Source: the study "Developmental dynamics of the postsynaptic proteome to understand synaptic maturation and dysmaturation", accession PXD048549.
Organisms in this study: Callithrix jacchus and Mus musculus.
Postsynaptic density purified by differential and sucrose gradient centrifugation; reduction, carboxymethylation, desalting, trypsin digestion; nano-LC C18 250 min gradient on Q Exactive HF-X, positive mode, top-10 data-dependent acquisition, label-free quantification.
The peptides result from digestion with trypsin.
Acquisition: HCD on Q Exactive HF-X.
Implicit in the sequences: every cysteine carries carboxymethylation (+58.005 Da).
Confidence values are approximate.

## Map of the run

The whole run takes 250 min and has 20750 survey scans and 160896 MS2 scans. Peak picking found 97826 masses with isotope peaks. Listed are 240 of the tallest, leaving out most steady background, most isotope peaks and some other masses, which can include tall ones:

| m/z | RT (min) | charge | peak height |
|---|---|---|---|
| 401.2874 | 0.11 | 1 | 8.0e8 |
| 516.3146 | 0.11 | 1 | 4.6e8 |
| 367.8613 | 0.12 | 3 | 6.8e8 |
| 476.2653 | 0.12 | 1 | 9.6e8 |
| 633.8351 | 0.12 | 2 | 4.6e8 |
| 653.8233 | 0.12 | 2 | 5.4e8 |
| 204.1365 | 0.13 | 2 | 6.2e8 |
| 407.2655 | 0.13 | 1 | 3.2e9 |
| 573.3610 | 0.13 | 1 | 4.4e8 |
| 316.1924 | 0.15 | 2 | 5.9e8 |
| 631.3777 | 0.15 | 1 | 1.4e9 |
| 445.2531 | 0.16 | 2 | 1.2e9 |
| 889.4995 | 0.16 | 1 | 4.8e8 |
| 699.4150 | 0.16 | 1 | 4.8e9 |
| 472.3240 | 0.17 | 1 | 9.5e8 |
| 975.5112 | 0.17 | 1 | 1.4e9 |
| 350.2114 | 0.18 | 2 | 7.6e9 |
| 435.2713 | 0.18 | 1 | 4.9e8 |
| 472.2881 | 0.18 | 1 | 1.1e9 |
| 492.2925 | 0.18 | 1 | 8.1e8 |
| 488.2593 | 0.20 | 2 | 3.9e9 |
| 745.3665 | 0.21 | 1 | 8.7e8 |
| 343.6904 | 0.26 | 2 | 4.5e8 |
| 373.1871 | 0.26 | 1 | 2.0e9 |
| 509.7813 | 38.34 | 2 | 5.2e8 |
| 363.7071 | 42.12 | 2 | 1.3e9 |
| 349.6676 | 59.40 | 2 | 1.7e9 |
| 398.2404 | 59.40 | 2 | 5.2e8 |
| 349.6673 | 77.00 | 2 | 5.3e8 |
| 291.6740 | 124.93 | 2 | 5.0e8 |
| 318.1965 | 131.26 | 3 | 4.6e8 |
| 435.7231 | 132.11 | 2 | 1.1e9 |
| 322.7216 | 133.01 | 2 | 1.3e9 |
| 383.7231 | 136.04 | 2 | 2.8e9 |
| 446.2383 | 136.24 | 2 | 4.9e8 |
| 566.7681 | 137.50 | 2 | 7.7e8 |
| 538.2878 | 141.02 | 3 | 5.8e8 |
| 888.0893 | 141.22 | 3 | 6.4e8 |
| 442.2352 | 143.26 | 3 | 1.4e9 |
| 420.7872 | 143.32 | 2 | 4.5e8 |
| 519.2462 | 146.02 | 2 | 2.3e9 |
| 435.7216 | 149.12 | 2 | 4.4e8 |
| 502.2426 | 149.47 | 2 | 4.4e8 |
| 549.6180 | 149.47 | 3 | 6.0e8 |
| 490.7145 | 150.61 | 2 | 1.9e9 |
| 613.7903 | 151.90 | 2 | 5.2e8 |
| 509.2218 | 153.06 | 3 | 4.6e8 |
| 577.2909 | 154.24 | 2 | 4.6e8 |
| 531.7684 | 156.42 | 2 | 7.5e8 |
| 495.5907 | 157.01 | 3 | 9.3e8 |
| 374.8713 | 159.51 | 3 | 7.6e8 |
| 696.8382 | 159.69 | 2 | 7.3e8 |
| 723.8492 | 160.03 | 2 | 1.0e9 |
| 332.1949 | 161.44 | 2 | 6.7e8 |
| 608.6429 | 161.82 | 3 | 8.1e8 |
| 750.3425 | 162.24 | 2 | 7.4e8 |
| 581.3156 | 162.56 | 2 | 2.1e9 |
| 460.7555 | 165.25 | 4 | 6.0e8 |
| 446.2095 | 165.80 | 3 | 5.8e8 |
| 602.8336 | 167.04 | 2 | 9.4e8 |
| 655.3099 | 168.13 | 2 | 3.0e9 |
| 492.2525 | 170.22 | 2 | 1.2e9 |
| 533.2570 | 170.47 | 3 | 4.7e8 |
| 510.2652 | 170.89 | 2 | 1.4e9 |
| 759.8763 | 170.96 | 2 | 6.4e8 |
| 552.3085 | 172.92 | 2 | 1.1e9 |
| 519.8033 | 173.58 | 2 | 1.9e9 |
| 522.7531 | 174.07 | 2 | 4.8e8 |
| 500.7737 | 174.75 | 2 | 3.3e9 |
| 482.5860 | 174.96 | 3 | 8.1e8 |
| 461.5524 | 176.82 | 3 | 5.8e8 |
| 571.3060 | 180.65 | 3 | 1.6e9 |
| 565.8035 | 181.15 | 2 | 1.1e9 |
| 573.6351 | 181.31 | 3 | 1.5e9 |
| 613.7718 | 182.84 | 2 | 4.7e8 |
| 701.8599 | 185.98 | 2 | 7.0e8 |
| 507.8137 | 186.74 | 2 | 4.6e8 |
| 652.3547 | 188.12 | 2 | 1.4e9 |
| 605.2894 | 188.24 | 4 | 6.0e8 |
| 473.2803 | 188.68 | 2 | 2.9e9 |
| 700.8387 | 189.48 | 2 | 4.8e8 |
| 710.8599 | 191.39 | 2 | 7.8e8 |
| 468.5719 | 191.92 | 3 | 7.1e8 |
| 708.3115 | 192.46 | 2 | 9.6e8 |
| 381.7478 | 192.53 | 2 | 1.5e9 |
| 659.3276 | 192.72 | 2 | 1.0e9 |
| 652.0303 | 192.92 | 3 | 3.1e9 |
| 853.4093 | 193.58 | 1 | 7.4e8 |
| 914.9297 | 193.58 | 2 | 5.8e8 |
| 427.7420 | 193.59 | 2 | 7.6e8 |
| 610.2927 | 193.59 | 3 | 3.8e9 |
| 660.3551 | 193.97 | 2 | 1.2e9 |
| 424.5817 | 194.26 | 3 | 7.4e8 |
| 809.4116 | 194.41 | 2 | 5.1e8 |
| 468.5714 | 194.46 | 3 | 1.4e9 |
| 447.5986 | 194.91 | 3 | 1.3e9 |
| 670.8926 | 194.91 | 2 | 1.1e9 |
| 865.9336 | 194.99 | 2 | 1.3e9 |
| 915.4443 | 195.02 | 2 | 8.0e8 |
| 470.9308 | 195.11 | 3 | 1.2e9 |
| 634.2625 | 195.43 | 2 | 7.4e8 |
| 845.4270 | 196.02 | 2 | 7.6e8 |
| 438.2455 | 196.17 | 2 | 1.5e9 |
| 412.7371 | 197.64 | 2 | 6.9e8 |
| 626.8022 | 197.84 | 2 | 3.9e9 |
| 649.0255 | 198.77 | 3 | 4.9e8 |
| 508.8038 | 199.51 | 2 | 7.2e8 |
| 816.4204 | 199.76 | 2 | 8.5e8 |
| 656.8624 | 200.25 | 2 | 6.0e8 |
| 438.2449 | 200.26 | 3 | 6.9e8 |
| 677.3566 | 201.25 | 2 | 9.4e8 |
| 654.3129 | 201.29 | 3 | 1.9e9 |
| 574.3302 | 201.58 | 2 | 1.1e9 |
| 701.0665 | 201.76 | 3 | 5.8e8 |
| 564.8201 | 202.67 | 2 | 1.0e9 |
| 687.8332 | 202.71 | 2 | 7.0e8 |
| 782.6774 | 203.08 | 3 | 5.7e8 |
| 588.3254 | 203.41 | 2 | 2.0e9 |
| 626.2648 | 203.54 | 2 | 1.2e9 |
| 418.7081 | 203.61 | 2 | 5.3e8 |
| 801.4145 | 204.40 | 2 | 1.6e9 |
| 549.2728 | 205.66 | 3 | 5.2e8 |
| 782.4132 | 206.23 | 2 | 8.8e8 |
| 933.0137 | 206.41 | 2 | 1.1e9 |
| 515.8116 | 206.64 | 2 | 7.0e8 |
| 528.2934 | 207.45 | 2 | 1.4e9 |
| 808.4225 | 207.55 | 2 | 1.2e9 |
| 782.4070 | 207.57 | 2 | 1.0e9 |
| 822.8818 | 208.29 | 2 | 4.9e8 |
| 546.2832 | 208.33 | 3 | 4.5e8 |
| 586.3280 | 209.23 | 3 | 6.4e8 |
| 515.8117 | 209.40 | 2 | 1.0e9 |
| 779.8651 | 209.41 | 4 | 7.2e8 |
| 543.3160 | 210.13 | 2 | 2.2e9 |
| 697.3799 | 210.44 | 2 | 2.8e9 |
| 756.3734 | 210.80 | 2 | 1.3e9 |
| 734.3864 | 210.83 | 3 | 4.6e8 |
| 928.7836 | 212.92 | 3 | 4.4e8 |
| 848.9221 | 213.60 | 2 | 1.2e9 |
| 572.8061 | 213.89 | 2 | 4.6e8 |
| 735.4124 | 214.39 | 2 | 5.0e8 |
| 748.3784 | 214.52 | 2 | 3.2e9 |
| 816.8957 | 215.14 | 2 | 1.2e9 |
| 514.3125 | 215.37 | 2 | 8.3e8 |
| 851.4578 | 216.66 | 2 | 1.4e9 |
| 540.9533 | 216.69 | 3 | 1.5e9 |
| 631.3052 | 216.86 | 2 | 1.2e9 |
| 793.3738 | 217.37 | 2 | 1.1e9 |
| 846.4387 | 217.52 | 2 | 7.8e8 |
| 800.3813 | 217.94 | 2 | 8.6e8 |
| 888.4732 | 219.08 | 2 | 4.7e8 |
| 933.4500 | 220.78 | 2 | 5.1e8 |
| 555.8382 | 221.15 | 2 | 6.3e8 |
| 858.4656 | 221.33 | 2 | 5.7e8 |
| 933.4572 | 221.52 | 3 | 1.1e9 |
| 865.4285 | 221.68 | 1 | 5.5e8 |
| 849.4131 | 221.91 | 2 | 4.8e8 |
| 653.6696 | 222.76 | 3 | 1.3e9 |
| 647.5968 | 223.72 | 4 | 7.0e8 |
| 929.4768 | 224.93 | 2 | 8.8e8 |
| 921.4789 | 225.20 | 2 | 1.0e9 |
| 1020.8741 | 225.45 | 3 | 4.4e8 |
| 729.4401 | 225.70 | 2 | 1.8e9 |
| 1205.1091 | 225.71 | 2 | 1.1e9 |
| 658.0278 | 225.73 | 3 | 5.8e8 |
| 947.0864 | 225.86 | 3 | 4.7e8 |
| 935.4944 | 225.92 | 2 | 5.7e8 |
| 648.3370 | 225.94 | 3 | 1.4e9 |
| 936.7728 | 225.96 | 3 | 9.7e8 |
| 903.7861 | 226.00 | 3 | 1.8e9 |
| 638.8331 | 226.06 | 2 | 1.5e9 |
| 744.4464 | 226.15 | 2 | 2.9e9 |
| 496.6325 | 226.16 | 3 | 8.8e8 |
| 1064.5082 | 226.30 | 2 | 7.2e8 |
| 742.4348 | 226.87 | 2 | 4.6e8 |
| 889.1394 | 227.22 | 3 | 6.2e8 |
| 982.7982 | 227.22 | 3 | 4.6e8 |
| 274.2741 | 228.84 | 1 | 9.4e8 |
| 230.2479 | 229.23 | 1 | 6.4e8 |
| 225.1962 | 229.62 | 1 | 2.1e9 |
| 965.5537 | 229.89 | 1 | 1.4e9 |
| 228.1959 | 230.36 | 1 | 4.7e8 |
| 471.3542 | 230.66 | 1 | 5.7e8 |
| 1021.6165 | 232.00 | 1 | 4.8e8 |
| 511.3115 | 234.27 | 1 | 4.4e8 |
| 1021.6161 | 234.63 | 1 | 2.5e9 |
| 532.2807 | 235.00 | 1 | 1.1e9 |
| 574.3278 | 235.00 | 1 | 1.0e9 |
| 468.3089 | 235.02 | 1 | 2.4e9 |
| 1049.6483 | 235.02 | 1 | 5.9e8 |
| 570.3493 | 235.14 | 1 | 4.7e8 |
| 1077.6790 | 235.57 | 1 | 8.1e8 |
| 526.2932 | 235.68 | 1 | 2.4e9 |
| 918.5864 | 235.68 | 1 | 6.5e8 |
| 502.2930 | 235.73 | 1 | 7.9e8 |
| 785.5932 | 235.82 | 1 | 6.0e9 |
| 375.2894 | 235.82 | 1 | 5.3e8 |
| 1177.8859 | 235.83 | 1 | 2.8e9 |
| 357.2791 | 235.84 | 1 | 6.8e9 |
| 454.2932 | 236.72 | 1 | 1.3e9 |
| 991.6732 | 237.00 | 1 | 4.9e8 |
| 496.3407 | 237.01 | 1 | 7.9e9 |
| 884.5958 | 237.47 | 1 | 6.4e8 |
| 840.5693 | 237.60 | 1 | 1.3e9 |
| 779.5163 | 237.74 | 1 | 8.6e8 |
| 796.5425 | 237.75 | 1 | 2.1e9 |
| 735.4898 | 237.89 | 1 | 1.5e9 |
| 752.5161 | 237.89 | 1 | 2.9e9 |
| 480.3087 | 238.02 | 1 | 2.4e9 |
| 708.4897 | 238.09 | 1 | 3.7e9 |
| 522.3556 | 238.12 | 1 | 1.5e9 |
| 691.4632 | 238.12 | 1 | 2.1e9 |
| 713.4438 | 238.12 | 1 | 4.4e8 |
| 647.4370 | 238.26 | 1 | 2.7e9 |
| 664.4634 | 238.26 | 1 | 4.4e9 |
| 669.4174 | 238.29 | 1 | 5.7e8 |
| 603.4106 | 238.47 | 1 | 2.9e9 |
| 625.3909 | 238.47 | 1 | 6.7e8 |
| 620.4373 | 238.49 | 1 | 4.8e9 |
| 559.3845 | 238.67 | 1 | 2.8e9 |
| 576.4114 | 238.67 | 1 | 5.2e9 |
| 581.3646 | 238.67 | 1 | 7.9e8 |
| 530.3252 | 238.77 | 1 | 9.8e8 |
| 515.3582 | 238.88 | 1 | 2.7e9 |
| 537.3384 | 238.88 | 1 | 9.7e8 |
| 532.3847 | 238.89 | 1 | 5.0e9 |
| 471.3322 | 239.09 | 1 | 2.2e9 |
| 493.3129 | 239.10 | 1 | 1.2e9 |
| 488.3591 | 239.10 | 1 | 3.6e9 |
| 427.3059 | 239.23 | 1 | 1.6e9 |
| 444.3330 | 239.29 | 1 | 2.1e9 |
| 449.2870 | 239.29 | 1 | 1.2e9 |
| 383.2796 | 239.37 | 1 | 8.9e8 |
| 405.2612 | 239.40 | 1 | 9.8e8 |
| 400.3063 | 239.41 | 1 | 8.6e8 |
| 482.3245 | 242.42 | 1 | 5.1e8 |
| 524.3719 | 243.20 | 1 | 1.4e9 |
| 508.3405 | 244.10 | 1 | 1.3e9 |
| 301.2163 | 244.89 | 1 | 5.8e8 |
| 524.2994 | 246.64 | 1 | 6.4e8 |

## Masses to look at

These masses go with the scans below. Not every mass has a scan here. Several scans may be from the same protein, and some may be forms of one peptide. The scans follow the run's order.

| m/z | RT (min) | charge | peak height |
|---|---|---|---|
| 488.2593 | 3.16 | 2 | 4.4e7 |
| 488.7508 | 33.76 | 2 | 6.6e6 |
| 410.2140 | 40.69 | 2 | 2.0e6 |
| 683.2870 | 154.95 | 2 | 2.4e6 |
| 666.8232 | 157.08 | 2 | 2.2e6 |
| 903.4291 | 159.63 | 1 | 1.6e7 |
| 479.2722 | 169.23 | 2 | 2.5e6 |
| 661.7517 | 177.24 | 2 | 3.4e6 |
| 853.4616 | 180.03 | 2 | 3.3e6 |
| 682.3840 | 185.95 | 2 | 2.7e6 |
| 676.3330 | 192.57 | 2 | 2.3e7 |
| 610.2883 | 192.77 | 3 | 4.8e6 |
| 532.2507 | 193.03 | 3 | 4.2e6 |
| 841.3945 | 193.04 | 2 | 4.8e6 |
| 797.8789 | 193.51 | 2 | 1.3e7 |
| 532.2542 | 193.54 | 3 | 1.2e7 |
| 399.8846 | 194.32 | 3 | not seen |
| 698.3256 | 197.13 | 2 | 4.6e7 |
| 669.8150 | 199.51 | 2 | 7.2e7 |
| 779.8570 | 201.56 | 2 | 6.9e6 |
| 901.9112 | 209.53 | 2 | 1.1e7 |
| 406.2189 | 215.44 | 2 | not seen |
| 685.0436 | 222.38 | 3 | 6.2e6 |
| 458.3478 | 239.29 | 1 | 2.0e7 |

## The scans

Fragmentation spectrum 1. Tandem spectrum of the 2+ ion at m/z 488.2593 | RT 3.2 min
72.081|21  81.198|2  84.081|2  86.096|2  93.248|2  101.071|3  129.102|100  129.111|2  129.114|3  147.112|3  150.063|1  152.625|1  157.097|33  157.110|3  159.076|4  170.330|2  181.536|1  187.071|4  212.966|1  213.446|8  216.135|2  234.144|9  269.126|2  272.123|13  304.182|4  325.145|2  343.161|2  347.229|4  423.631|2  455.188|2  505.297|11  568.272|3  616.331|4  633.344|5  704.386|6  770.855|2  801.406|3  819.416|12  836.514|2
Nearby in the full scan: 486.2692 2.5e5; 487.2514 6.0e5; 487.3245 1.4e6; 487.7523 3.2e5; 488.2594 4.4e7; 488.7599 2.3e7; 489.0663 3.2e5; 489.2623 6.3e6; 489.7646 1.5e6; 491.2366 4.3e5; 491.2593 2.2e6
Ions assigned: {"y1 +K": 147.112, "y2 +S": 234.144, "y3 +L": 347.229, "y5 +GT": 505.297, "y7 +AQ": 704.386, "y8 +D": 819.416, "b2 +GV": 157.097, "b3 +D": 272.123, "b4 +A": 343.161, "y2-H2O": 216.135, "y6-NH3": 616.331, "y8-H2O": 801.406, "b4-H2O": 325.145, "a2": 129.102, "int. GT": 159.076, "int. DA": 187.071, "imm V": 72.081, "imm K-NH3": 84.081, "imm L/I": 86.096, "imm Q": 101.071}
Proposed sequence: GVDAQGTLSK (confidence 99%)

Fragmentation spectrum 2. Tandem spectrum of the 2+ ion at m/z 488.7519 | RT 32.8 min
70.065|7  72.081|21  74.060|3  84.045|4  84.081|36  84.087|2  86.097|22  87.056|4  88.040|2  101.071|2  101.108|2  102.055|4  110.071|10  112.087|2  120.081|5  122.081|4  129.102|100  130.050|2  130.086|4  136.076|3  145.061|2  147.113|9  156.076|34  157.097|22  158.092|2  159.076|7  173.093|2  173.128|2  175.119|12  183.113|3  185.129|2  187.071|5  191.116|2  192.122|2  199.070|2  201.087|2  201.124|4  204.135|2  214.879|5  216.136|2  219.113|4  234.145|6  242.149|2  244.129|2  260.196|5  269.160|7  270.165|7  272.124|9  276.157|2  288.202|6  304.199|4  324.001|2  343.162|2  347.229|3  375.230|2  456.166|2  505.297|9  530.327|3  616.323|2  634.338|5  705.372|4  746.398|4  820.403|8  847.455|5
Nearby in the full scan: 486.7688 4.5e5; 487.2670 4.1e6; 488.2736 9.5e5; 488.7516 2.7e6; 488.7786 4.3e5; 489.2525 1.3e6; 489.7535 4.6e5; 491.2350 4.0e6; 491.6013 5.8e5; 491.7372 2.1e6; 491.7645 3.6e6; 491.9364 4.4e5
Compared with scan 1, this peptide measures about 0.99 Da heavier. Shared peaks include that scan's b2, b3, b4, y1, y2, y3 and y5. Moved by the same mass: that scan's y7 to 705.372, y8 to 820.403.
Ions assigned: {"y1 +K": 147.113, "y2 +S": 234.145, "y3 +L": 347.229, "y5 +GT": 505.297, "y6 +Q[+0.9840]": 634.338, "y7 +A": 705.372, "y8 +D": 820.403, "b2 +GV": 157.097, "b3 +D": 272.124, "b4 +A": 343.162, "y1-NH3": 130.086, "y2-H2O": 216.136, "y6-H2O": 616.323, "a2": 129.102, "a3": 244.129, "int. GT": 159.076, "int. AQ[+0.9840]-CO": 173.093, "int. LS-CO": 173.128, "int. LS-H2O": 183.113, "int. DA": 187.071, "int. AQ[+0.9840]": 201.087, "int. LS": 201.124, "imm V": 72.081, "imm T": 74.060, "imm K-NH3": 84.081, "imm L/I": 86.097, "imm D": 88.040, "imm K": 101.108}
Proposed sequence: GVDAQ[+0.9840]GTLSK (confidence 99%)

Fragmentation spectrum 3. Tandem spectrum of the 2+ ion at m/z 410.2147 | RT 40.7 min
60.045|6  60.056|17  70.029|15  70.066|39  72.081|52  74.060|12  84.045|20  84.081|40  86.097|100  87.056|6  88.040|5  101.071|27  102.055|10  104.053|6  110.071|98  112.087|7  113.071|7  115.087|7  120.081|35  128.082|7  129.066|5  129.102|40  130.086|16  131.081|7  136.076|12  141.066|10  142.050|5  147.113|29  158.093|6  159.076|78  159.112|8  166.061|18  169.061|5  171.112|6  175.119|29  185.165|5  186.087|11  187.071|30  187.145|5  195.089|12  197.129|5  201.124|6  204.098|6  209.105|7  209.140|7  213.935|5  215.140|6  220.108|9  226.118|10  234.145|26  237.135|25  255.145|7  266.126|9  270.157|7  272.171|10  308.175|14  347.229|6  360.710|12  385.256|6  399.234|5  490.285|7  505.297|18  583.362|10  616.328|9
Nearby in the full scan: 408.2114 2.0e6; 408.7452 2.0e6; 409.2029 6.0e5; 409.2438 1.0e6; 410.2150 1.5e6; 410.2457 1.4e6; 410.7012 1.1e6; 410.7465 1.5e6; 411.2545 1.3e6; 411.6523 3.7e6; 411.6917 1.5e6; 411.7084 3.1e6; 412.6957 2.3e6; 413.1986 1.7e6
Against scan 1, the neutral mass is about 156.09 Da lighter. Recurring here: that scan's y1, y2, y3 and y5. Moved by the same mass: scan 1's b4 to 187.071 (b2 here).
Ions assigned: {"y1 +K": 147.113, "y2 +S": 234.145, "y3 +L": 347.229, "y5 +GT": 505.297, "b2 +DA": 187.071, "y1-H2O": 129.102, "y1-NH3": 130.086, "y6-NH3": 616.328, "y6-H2O++": 308.175, "b2-H2O": 169.061, "a1": 88.040, "a2": 159.076, "imm S": 60.045, "imm T": 74.060, "imm Q-NH3": 84.045, "imm K-NH3": 84.081, "imm L/I": 86.097, "imm Q": 101.071}
Proposed sequence: DAQGTLSK (confidence 99%)

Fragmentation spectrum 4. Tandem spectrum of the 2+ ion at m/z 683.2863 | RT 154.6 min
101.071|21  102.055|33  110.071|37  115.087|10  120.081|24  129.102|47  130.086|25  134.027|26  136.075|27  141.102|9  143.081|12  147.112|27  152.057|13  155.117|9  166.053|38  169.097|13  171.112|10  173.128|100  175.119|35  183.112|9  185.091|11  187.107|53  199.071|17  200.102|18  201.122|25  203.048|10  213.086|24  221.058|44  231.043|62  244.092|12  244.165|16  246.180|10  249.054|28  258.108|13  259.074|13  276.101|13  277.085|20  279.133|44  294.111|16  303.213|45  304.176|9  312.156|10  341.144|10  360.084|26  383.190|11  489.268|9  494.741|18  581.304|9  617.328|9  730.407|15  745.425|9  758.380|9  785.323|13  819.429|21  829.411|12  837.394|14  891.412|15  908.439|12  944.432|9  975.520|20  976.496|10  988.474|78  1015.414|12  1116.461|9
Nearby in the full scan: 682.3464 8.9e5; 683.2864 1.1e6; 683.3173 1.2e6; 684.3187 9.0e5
Ions assigned: {"y1 +K": 147.112, "y2 +V": 246.180, "y4 +NE": 489.268, "y5 +Q": 617.328, "y6 +L": 730.407, "y8 +PC": 988.474, "y8++": 494.741, "b2 +CS": 249.054, "y1-H2O": 129.102, "y1-NH3": 130.086, "b2-H2O": 231.043, "b3-H2O": 360.084, "a1": 134.027, "a2": 221.058, "imm Q": 101.071, "imm E": 102.055}
Proposed sequence: CSEPCLQNEVK (confidence 99%)

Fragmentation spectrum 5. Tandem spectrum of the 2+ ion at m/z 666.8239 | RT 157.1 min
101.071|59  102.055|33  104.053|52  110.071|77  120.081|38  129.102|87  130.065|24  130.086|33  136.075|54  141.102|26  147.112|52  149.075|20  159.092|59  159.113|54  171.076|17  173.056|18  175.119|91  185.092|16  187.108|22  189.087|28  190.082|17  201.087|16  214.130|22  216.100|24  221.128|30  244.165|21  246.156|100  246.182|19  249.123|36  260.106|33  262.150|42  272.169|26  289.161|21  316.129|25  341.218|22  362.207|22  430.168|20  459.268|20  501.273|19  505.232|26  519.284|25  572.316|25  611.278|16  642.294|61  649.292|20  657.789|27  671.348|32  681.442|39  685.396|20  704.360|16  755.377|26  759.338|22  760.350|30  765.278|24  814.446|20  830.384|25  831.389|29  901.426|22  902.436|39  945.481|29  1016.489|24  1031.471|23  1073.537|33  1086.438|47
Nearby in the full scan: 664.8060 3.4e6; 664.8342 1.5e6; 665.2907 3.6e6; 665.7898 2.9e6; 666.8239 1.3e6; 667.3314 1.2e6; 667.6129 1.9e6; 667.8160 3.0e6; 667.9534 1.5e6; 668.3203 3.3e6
Ions assigned: {"y1 +R": 175.119, "y2 +P": 272.169, "y5 +TGA": 501.273, "y6 +A": 572.316, "y7 +L": 685.396, "y8 +E": 814.446, "y9 +M": 945.481, "y10 +Q": 1073.537, "b2 +MQ": 260.106, "imm Q": 101.071, "imm E": 102.055, "imm M": 104.053}
Proposed sequence: MQQMELATGAPR (confidence 99%)

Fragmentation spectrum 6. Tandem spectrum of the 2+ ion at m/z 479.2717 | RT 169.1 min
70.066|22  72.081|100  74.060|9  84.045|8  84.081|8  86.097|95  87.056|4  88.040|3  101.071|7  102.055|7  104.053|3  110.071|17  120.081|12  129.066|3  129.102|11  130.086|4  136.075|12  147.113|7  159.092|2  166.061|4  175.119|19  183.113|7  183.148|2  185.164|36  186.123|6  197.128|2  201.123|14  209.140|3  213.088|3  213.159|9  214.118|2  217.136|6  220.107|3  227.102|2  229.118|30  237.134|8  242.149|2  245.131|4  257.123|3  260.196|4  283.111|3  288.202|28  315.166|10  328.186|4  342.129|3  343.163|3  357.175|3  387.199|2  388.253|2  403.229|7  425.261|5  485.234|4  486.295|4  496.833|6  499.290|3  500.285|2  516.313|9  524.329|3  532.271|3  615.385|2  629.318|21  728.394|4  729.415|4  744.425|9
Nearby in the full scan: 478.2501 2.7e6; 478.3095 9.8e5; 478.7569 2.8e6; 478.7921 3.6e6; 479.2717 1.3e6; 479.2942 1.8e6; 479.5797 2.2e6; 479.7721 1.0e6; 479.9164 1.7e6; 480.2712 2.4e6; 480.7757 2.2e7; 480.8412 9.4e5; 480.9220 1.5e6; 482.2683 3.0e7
Ions assigned: {"y1 +R": 175.119, "y3 +LD": 403.229, "y4 +L": 516.313, "y5 +V": 615.385, "b2 +LD": 229.118, "b3 +N": 343.163, "y4-NH3": 499.290, "a2": 201.123, "a3": 315.166, "int. VL-CO": 185.164, "int. NV-CO": 186.123, "int. VL": 213.159, "int. NV": 214.118, "imm V": 72.081, "imm L/I": 86.097, "imm N": 87.056, "imm D": 88.040}
Proposed sequence: LDNVLLDR (confidence 98%)

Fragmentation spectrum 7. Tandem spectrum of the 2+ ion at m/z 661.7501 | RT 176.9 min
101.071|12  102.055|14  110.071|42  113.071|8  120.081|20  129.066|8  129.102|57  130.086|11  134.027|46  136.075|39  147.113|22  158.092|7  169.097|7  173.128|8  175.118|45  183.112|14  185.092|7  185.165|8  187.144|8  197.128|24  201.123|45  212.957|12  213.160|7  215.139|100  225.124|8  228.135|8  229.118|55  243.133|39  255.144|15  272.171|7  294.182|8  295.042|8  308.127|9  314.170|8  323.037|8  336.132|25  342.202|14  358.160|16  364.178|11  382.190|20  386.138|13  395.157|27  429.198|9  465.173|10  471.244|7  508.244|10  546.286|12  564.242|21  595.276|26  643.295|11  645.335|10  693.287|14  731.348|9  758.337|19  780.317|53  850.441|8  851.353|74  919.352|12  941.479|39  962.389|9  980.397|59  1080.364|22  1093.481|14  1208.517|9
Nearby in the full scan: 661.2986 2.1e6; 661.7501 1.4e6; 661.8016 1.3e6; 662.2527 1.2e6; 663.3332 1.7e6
Ions assigned: {"y1 +K": 147.113, "y2 +C": 308.127, "y3 +S": 395.157, "y4 +I": 508.244, "y5 +S": 595.276, "y6 +Y": 758.337, "y7 +C": 919.352, "y8 +C": 1080.364, "b2 +EI": 243.133, "y1-H2O": 129.102, "y1-NH3": 130.086, "b2-H2O": 225.124, "b3-H2O": 386.138, "a1": 102.055, "a2": 215.139, "imm Y": 136.075}
Proposed sequence: EICCYSISCK (confidence 99%)
Probable co-eluting peptide: LDIEASEVECR (2+, m/z 661.30): y1 175.118, b2 229.118, y2 336.132, b3 342.202, y3 465.173, b4 471.244, y4 564.242, y5 693.287, y6 780.317, y7 851.353, y8 980.397, y9 1093.481

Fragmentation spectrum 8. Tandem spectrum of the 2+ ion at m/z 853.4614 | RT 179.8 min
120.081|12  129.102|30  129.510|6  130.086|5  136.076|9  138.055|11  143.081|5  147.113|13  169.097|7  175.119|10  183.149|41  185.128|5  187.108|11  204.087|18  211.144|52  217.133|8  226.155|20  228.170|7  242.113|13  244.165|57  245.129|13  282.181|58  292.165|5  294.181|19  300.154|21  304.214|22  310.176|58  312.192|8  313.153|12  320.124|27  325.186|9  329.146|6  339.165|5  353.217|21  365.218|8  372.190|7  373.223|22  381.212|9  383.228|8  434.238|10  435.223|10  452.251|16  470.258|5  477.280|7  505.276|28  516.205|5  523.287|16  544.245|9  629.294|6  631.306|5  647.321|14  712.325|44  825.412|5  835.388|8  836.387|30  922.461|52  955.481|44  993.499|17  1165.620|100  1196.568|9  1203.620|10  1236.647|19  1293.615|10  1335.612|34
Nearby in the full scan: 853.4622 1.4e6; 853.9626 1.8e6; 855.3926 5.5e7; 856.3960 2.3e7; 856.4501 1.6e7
Ions assigned: {"y1 +K": 147.113, "y2 +P": 244.165, "y6": 631.306, "y9 +PVQ": 955.481, "y11 +PL": 1165.620, "y12 +A": 1236.647, "b5": 470.258, "y1-H2O": 129.102, "y1-NH3": 130.086, "y2-H2O": 226.155, "b3-H2O": 242.113, "b4-H2O": 339.165, "b5-H2O": 452.251, "b6-H2O": 523.287, "int. PLA": 282.181, "int. TPL-H2O": 294.181, "int. TPL": 312.192, "int. PVQ": 325.186, "int. TPLA": 383.228}
Proposed sequence: ASTPLAPLPVQSQGDPK (confidence 90%)

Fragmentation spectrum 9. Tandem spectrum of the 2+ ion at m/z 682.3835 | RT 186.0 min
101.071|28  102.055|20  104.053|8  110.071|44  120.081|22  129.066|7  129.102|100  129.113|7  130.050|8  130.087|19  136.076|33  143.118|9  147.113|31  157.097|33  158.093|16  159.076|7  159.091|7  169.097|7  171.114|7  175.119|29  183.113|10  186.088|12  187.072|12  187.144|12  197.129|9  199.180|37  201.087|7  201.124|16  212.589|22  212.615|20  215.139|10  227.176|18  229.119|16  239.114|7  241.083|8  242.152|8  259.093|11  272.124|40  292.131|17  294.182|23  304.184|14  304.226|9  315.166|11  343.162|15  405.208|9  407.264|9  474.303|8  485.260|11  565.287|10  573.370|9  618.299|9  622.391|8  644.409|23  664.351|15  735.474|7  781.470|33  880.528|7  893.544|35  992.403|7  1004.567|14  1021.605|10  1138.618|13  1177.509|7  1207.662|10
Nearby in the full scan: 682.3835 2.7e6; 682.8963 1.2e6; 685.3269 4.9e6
Compared with scan 1, the neutral mass is about 388.25 Da heavier. Shared peaks include scan 1's b2, b3, b4 and y1. Shifted by that mass: scan 1's y2 to 622.391 (y5 here), y3 to 735.474 (y6 here), y5 to 893.544 (y8 here), y8 to 1207.662 (y11 here).
Ions assigned: {"y1 +K": 147.113, "y2 +F": 294.182, "y3 +I": 407.264, "y5 +SK": 622.391, "y6 +L": 735.474, "y8 +GT": 893.544, "y9 +Q": 1021.605, "y11 +DA": 1207.662, "b2 +GV": 157.097, "b3 +D": 272.124, "b4 +A": 343.162, "y1-NH3": 130.087, "y9-NH3": 1004.567, "a2": 129.102, "a4": 315.166, "imm Q": 101.071, "imm F": 120.081}
Proposed sequence: GVDAQGTLSKIFK (confidence 99%)

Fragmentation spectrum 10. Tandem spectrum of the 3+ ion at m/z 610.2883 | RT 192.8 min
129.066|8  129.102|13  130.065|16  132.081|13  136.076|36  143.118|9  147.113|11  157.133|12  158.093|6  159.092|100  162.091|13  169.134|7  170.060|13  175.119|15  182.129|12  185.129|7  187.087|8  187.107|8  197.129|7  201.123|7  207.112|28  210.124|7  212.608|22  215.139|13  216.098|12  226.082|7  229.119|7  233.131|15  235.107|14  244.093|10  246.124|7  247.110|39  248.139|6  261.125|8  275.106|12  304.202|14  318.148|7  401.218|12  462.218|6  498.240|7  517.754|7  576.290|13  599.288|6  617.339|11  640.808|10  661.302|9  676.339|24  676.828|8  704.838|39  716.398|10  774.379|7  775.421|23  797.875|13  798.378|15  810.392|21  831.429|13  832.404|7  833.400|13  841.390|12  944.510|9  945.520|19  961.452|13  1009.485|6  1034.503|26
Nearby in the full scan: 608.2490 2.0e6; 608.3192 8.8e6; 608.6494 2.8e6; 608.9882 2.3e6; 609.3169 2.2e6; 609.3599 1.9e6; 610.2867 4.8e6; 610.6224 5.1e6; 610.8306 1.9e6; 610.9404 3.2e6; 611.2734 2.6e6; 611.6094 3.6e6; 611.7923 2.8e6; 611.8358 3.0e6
Ions assigned: {"y1 +R": 175.119, "y8": 810.392, "y11++ +GQR": 576.290, "y12++ +E": 640.808, "y13++ +A": 676.339, "y14++ +G": 704.838, "y15++ +W": 797.875, "y16++ +S": 841.390, "b2 +FS": 235.107, "y1-NH3": 158.093, "a2": 207.112, "imm Y": 136.076, "imm W": 159.092, "y15++ isotope": 798.378}
Proposed sequence: FSWGAEGQRPGFGYGGR (confidence 99%)

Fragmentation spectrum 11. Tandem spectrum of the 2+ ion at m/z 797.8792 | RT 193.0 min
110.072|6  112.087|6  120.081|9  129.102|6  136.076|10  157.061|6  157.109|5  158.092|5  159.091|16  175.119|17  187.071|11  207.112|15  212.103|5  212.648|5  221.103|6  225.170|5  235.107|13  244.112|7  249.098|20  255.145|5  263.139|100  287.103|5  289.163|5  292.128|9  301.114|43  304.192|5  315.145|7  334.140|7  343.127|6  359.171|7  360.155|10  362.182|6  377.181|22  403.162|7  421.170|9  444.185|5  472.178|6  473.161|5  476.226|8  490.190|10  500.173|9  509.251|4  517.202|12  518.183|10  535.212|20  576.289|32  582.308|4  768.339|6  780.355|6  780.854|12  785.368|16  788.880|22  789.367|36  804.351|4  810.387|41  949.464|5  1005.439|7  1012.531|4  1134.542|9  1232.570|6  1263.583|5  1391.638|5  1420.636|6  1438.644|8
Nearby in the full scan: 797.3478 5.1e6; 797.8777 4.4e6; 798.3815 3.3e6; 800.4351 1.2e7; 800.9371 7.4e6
Relative to scan 10, this peptide measures about 234.10 Da lighter. The peaks in common include that scan's y1, y8 and y11++.
Ions assigned: {"y1 +R": 175.119, "y3 +GG": 289.163, "y5 +GY": 509.251, "y8 +PGF": 810.387, "y11++ +GQR": 576.289, "b3 +WGA": 315.145, "b4 +E": 444.185, "b7 +GQR": 785.368, "b14": 1420.636, "y1-H2O": 157.109, "y1-NH3": 158.092, "y9-NH3": 949.464, "y11-NH3": 1134.542, "y12-NH3": 1263.583, "y14-NH3": 1391.638, "b7-NH3": 768.339, "precursor-H2O++": 788.880, "precursor-NH3++": 789.367, "int. PGFG": 359.171, "imm R-NH3": 112.087, "imm F": 120.081, "imm Y": 136.076, "imm W": 159.091}
Proposed sequence: WGAEGQRPGFGYGGR (confidence 99%)

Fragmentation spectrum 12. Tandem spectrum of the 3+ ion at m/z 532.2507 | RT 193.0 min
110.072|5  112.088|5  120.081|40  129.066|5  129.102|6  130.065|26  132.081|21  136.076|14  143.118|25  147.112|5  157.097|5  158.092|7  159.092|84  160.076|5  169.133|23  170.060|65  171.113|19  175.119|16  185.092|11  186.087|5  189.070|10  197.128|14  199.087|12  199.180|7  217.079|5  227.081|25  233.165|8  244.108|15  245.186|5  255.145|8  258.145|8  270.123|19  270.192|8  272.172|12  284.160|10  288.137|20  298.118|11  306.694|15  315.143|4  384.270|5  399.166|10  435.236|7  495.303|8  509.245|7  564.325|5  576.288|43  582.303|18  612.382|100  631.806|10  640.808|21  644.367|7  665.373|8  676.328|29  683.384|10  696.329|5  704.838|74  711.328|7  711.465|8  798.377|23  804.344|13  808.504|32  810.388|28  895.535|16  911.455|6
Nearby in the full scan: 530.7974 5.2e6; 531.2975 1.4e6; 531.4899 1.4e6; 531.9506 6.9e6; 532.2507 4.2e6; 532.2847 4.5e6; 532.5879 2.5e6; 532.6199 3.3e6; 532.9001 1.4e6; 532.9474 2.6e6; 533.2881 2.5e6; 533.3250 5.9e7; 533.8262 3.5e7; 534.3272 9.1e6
The same neutral mass as scan 11, at another charge and at about the same time. Recurring here: scan 11's b3, y1, y5, y8 and y11++.
Ions assigned: {"y1 +R": 175.119, "y5": 509.245, "y8 +PGF": 810.388, "y11++ +GQR": 576.288, "y12++ +E": 640.808, "y13++ +A": 676.328, "y14++ +G": 704.838, "b2 +WG": 244.108, "b3 +A": 315.143, "y1-NH3": 158.092, "y12-H2O++": 631.806, "y14-NH3++": 696.329, "imm R-NH3": 112.088, "imm F": 120.081, "imm Y": 136.076, "imm W": 159.092}
Proposed sequence: WGAEGQRPGFGYGGR (confidence 90%)

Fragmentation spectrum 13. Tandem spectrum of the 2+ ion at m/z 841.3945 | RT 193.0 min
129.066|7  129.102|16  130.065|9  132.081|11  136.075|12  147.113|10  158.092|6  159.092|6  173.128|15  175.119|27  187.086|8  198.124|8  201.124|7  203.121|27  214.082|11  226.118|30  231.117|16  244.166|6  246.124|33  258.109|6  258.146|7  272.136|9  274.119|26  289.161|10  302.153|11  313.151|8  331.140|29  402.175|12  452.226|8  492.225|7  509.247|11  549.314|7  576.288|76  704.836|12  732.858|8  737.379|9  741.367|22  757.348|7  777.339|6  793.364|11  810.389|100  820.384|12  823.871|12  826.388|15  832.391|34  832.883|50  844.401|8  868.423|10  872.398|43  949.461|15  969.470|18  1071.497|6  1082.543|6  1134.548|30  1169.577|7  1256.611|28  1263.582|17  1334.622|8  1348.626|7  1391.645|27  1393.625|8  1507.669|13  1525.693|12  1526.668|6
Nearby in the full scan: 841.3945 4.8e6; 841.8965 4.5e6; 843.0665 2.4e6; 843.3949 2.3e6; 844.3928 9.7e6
Relative to scan 11, the neutral mass is about 87.03 Da heavier. Recurring here: scan 11's y1, y3, y5, y8 and y11++. Moved by the same mass: that scan's b3 to 402.175 (b4 here), b7 to 872.398 (b8 here), b14 to 1507.669 (b15 here).
Ions assigned: {"y1 +R": 175.119, "y3 +GG": 289.161, "y4 +Y": 452.226, "y5 +G": 509.247, "y8 +PGF": 810.389, "y11++ +GQR": 576.288, "y14++ +GAE": 704.836, "b2 +SW": 274.119, "b3 +G": 331.140, "b4 +A": 402.175, "b8": 872.398, "b13": 1393.625, "b15 +GG": 1507.669, "y1-NH3": 158.092, "y3-NH3": 272.136, "y8-NH3": 793.364, "y9-NH3": 949.461, "y11-NH3": 1134.548, "y12-NH3": 1263.582, "y13-NH3": 1334.622, "y14-NH3": 1391.645, "a2": 246.124, "a8": 844.401, "precursor-H2O++": 832.391, "precursor-NH3++": 832.883, "int. GA": 129.066, "int. GAE": 258.109, "imm Y": 136.075, "imm W": 159.092}
Proposed sequence: SWGAEGQRPGFGYGGR (confidence 99%)

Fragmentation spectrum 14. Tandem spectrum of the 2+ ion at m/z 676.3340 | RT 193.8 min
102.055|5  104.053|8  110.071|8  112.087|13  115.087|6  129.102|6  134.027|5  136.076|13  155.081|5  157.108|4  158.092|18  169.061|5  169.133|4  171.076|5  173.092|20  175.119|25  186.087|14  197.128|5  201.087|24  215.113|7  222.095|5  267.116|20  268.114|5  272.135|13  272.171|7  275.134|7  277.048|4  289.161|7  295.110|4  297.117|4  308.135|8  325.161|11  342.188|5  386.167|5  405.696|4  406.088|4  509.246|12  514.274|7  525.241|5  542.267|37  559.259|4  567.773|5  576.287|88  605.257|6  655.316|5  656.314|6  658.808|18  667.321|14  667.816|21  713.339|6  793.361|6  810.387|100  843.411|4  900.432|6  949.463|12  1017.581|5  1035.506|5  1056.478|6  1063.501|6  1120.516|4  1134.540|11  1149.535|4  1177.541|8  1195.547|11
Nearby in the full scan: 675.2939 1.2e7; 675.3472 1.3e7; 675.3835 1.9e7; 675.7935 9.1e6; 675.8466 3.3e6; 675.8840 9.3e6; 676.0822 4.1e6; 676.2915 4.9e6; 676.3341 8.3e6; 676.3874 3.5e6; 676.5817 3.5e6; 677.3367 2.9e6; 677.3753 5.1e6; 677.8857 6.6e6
Against scan 12, this peptide measures about 243.08 Da lighter. The peaks in common include scan 12's y1, y5, y8 and y11++.
Ions assigned: {"y1 +R": 175.119, "y3 +GG": 289.161, "y5 +GY": 509.246, "y6 +F": 656.314, "y7 +G": 713.339, "y8 +P": 810.387, "y8++": 405.696, "y11++ +GQR": 576.287, "b2 +AE": 201.087, "b4 +GQ": 386.167, "b5 +R": 542.267, "b8 +PGF": 843.411, "b9 +G": 900.432, "b10 +Y": 1063.501, "b11 +G": 1120.516, "b12 +G": 1177.541, "y1-H2O": 157.108, "y1-NH3": 158.092, "y2-NH3": 215.113, "y3-NH3": 272.135, "y8-NH3": 793.361, "y9-NH3": 949.463, "y11-NH3": 1134.540, "y11-NH3++": 567.773, "b5-NH3": 525.241, "a2": 173.092, "a5": 514.274, "a10": 1035.506, "a12": 1149.535, "precursor-H2O++": 667.321, "precursor-NH3++": 667.816, "int. PG": 155.081, "int. GQ": 186.087, "int. GQR": 342.188, "imm E": 102.055, "imm R-NH3": 112.087, "imm Y": 136.076}
Proposed sequence: AEGQRPGFGYGGR (confidence 90%)

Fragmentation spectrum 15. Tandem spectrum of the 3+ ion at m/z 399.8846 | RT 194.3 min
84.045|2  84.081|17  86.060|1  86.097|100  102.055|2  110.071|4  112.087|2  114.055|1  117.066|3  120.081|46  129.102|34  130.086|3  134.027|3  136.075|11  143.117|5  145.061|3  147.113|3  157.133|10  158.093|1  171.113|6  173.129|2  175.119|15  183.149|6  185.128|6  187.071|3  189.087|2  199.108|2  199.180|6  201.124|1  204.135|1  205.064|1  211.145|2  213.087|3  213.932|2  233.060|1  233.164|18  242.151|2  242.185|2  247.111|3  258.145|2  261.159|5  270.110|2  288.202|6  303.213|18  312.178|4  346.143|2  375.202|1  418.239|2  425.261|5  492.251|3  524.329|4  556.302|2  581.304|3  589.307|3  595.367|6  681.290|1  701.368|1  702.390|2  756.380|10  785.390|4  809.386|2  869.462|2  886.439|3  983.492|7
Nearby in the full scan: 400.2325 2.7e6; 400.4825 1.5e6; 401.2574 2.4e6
Ions assigned: {"y1 +R": 175.119, "y2 +H": 312.178, "y3 +I": 425.261, "y4 +V": 524.329, "y5 +A": 595.367, "y6 +C": 756.380, "y7 +L": 869.462, "b2 +SG": 145.061, "b3 +L": 258.145, "y1-NH3": 158.093, "a2": 117.066, "int. GLA": 242.151, "int. ALC": 346.143, "imm L/I": 86.097, "imm H": 110.071, "imm R-NH3": 112.087}
Proposed sequence: SGLALCAVIHR (confidence 99%)

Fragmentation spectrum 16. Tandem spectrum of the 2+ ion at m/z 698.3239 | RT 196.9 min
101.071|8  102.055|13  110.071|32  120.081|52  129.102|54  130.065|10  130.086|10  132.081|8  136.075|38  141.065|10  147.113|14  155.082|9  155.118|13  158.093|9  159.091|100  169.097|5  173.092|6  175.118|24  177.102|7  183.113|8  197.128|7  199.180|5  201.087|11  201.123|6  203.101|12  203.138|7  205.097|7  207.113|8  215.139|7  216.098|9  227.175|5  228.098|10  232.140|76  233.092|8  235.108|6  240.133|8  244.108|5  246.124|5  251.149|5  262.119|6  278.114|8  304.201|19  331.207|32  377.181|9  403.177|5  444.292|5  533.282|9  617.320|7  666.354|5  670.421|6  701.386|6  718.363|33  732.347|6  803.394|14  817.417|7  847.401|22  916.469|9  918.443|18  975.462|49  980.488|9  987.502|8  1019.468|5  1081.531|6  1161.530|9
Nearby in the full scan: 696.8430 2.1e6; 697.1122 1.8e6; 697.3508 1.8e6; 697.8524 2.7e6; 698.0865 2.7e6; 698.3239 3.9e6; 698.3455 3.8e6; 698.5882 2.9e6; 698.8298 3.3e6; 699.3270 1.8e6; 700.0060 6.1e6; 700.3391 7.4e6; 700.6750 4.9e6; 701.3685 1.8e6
Ions assigned: {"y4": 377.181, "y5 +R": 533.282, "y7 +GQ": 718.363, "y8 +E": 847.401, "y9 +A": 918.443, "y10 +G": 975.462, "b2 +FS": 235.108, "b9": 1019.468, "y2-H2O": 205.097, "y3-H2O": 262.119, "b3-H2O": 403.177, "a2": 207.113, "imm Q": 101.071, "imm E": 102.055, "imm F": 120.081, "imm W": 159.091}
Proposed sequence: FSWGAEGQRPGFG (confidence 99%)

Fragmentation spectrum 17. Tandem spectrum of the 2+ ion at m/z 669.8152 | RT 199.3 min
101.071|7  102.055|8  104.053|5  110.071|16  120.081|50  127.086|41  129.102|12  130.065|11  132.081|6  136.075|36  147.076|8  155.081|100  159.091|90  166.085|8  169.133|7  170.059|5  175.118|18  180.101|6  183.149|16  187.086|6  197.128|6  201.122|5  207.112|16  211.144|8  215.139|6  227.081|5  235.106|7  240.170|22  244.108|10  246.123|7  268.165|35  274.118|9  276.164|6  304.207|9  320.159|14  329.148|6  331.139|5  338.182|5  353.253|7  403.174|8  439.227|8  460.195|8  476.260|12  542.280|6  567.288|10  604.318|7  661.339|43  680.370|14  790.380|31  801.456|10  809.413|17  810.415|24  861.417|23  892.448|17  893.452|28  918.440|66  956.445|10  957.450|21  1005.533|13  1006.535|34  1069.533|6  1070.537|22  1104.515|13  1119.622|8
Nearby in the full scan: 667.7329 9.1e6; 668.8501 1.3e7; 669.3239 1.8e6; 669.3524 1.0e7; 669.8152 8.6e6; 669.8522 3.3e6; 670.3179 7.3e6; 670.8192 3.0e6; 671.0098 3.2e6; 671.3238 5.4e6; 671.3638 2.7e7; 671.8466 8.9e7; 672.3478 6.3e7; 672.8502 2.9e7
Relative to scan 16, this peptide measures about 57.02 Da lighter. Recurring here: scan 16's b2. Shifted by that mass: scan 16's y4 to 320.159 (y3 here), y5 to 476.260 (y4 here), y7 to 661.339 (y6 here), y8 to 790.380 (y7 here), y9 to 861.417 (y8 here).
Ions assigned: {"y1 +F": 166.085, "y3 +PG": 320.159, "y4 +R": 476.260, "y5 +Q": 604.318, "y6 +G": 661.339, "y7 +E": 790.380, "y8 +A": 861.417, "y9 +G": 918.440, "y10 +W": 1104.515, "b2 +FS": 235.106, "b3-H2O": 403.174, "b4-H2O": 460.195, "a2": 207.112, "int. SWG": 331.139, "imm Q": 101.071, "imm E": 102.055, "imm F": 120.081, "imm W": 159.091}
Proposed sequence: FSWGAEGQRPGF (confidence 99%)

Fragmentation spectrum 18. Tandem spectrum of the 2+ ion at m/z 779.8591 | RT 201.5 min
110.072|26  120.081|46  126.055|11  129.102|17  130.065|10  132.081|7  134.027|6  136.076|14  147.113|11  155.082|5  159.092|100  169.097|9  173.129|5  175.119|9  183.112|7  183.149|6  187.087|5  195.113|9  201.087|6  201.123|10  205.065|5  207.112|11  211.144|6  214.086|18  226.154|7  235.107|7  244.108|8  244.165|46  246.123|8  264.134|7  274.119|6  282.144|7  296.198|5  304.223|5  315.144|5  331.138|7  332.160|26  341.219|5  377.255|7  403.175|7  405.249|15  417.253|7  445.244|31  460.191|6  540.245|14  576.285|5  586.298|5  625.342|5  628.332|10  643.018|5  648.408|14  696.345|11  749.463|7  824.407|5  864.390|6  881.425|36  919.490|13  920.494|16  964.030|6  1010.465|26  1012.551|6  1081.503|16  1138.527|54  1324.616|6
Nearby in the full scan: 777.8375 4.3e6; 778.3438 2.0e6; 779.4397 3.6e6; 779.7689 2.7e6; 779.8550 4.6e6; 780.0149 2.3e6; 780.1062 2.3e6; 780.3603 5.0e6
Relative to scan 16, this peptide measures about 163.07 Da heavier. Recurring here: scan 16's b2. Moved by the same mass: scan 16's y4 to 540.245 (y5 here), y5 to 696.345 (y6 here), y7 to 881.425 (y8 here), y8 to 1010.465 (y9 here), y9 to 1081.503 (y10 here).
Ions assigned: {"y5": 540.245, "y6 +R": 696.345, "y7 +Q": 824.407, "y8 +G": 881.425, "y9 +E": 1010.465, "y10 +A": 1081.503, "y11 +G": 1138.527, "y12 +W": 1324.616, "b2 +FS": 235.107, "y8-NH3": 864.390, "b3-H2O": 403.175, "a2": 207.112, "int. PG": 155.082, "int. AE": 201.087, "int. WG": 244.108, "int. SW-CO": 246.123, "int. SW": 274.119, "int. WGA": 315.144, "int. SWG": 331.138, "imm F": 120.081, "imm Y": 136.076, "imm W": 159.092}
Proposed sequence: FSWGAEGQRPGFGY (confidence 99%)

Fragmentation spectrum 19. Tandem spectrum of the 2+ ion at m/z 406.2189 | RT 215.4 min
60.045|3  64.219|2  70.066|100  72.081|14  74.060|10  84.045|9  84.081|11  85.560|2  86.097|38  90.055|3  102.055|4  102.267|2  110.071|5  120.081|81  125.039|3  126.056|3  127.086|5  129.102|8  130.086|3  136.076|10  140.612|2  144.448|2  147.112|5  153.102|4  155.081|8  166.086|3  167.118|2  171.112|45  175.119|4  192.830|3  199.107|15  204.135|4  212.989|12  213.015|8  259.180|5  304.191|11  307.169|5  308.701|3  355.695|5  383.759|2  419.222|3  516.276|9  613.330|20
Ions assigned: {"y1 +K": 147.112, "y2 +G": 204.135, "y4 +SQ": 419.222, "y5 +P": 516.276, "y6 +P": 613.330, "y6++": 307.169, "y7++ +P": 355.695, "b2 +TP": 199.107, "y1-H2O": 129.102, "y1-NH3": 130.086, "a1": 74.060, "a2": 171.112, "imm S": 60.045, "imm P": 70.066, "imm Q-NH3": 84.045, "imm K-NH3": 84.081}
Proposed sequence: TPPPSQGK (confidence 99%)

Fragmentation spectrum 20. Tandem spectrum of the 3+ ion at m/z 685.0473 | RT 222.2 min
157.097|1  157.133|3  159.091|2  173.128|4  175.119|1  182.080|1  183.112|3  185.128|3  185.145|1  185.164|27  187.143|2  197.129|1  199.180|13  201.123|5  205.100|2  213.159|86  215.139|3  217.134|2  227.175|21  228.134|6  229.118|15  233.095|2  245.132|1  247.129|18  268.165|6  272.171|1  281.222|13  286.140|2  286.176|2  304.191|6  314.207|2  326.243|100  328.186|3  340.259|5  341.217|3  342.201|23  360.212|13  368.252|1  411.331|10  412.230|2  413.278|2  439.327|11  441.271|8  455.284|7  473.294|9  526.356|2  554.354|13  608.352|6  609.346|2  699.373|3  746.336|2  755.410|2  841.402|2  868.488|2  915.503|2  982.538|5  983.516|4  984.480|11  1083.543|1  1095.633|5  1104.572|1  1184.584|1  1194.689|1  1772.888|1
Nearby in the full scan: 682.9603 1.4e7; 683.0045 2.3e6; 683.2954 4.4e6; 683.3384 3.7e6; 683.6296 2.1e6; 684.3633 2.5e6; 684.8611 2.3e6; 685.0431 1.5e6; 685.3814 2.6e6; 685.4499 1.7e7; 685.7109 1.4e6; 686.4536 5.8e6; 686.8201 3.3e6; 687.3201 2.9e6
Ions assigned: {"y3 +HQK": 412.230, "y5 +PV": 608.352, "y6 +F": 755.410, "y7 +L": 868.488, "y9 +GG": 982.538, "y10 +L": 1095.633, "y11 +V": 1194.689, "b2 +VL": 213.159, "b3 +T": 314.207, "b7": 746.336, "b8-H2O": 841.402, "a2": 185.164, "int. LGG": 228.134, "int. GDL": 286.140, "int. LVL": 326.243, "int. DLV": 328.186, "int. LGGL": 341.217, "int. DLVL": 441.271}
Proposed sequence: VLTMEGDLVLGGLFPVHQK (confidence 90%)

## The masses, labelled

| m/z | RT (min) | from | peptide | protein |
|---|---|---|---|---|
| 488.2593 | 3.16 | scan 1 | GVDAQGTLSK | MBP |
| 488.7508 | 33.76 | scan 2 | GVDAQ[+0.9840]GTLSK | MBP |
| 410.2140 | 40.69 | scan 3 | DAQGTLSK | MBP |
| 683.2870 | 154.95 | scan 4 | CSEPCLQNEVK | GRM2 |
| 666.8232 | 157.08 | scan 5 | MQQMELATGAPR | MICAL3 |
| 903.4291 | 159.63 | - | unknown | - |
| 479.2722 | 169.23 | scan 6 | LDNVLLDR | PRKCD |
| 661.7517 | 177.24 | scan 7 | EICCYSISCK | Arl8a (or a close relative) |
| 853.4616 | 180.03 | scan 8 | ASTPLAPLPVQSQGDPK | MICAL3 |
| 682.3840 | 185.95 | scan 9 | GVDAQGTLSKIFK | MBP |
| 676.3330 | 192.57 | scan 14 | AEGQRPGFGYGGR | MBP |
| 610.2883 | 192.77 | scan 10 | FSWGAEGQRPGFGYGGR | MBP |
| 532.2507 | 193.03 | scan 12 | WGAEGQRPGFGYGGR | MBP |
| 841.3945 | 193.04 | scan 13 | SWGAEGQRPGFGYGGR | MBP |
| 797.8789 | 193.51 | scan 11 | WGAEGQRPGFGYGGR | MBP |
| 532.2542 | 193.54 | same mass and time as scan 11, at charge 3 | WGAEGQRPGFGYGGR | MBP |
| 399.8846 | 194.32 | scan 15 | SGLALCAVIHR | MICAL3 |
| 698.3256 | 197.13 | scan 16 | FSWGAEGQRPGFG | MBP |
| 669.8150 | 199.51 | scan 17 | FSWGAEGQRPGF | MBP |
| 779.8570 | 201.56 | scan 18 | FSWGAEGQRPGFGY | MBP |
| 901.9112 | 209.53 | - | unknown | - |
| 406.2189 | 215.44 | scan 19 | TPPPSQGK | MBP |
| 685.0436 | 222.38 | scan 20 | VLTMEGDLVLGGLFPVHQK | GRM2 |
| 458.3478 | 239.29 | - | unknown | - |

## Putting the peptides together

- Scans 1, 2, 3, 9, 10, 11, 12, 13, 14, 16, 17, 18 and 19: 11 peptides of Myelin basic protein (MBP, F7I916). These scans cover residues 258-265, 274-290 and 303-315 of its 330 residues.
- Scans 4 and 20: 2 peptides of Metabotropic glutamate receptor 2 (GRM2, U3FNL8). These scans cover residues 25-43 and 500-510 of its 872 residues.
- Scans 5, 8 and 15: 3 peptides of F-actin monooxygenase (MICAL3, F7ICA9). These scans cover residues 549-559, 1289-1305 and 1620-1631 of its 2002 residues.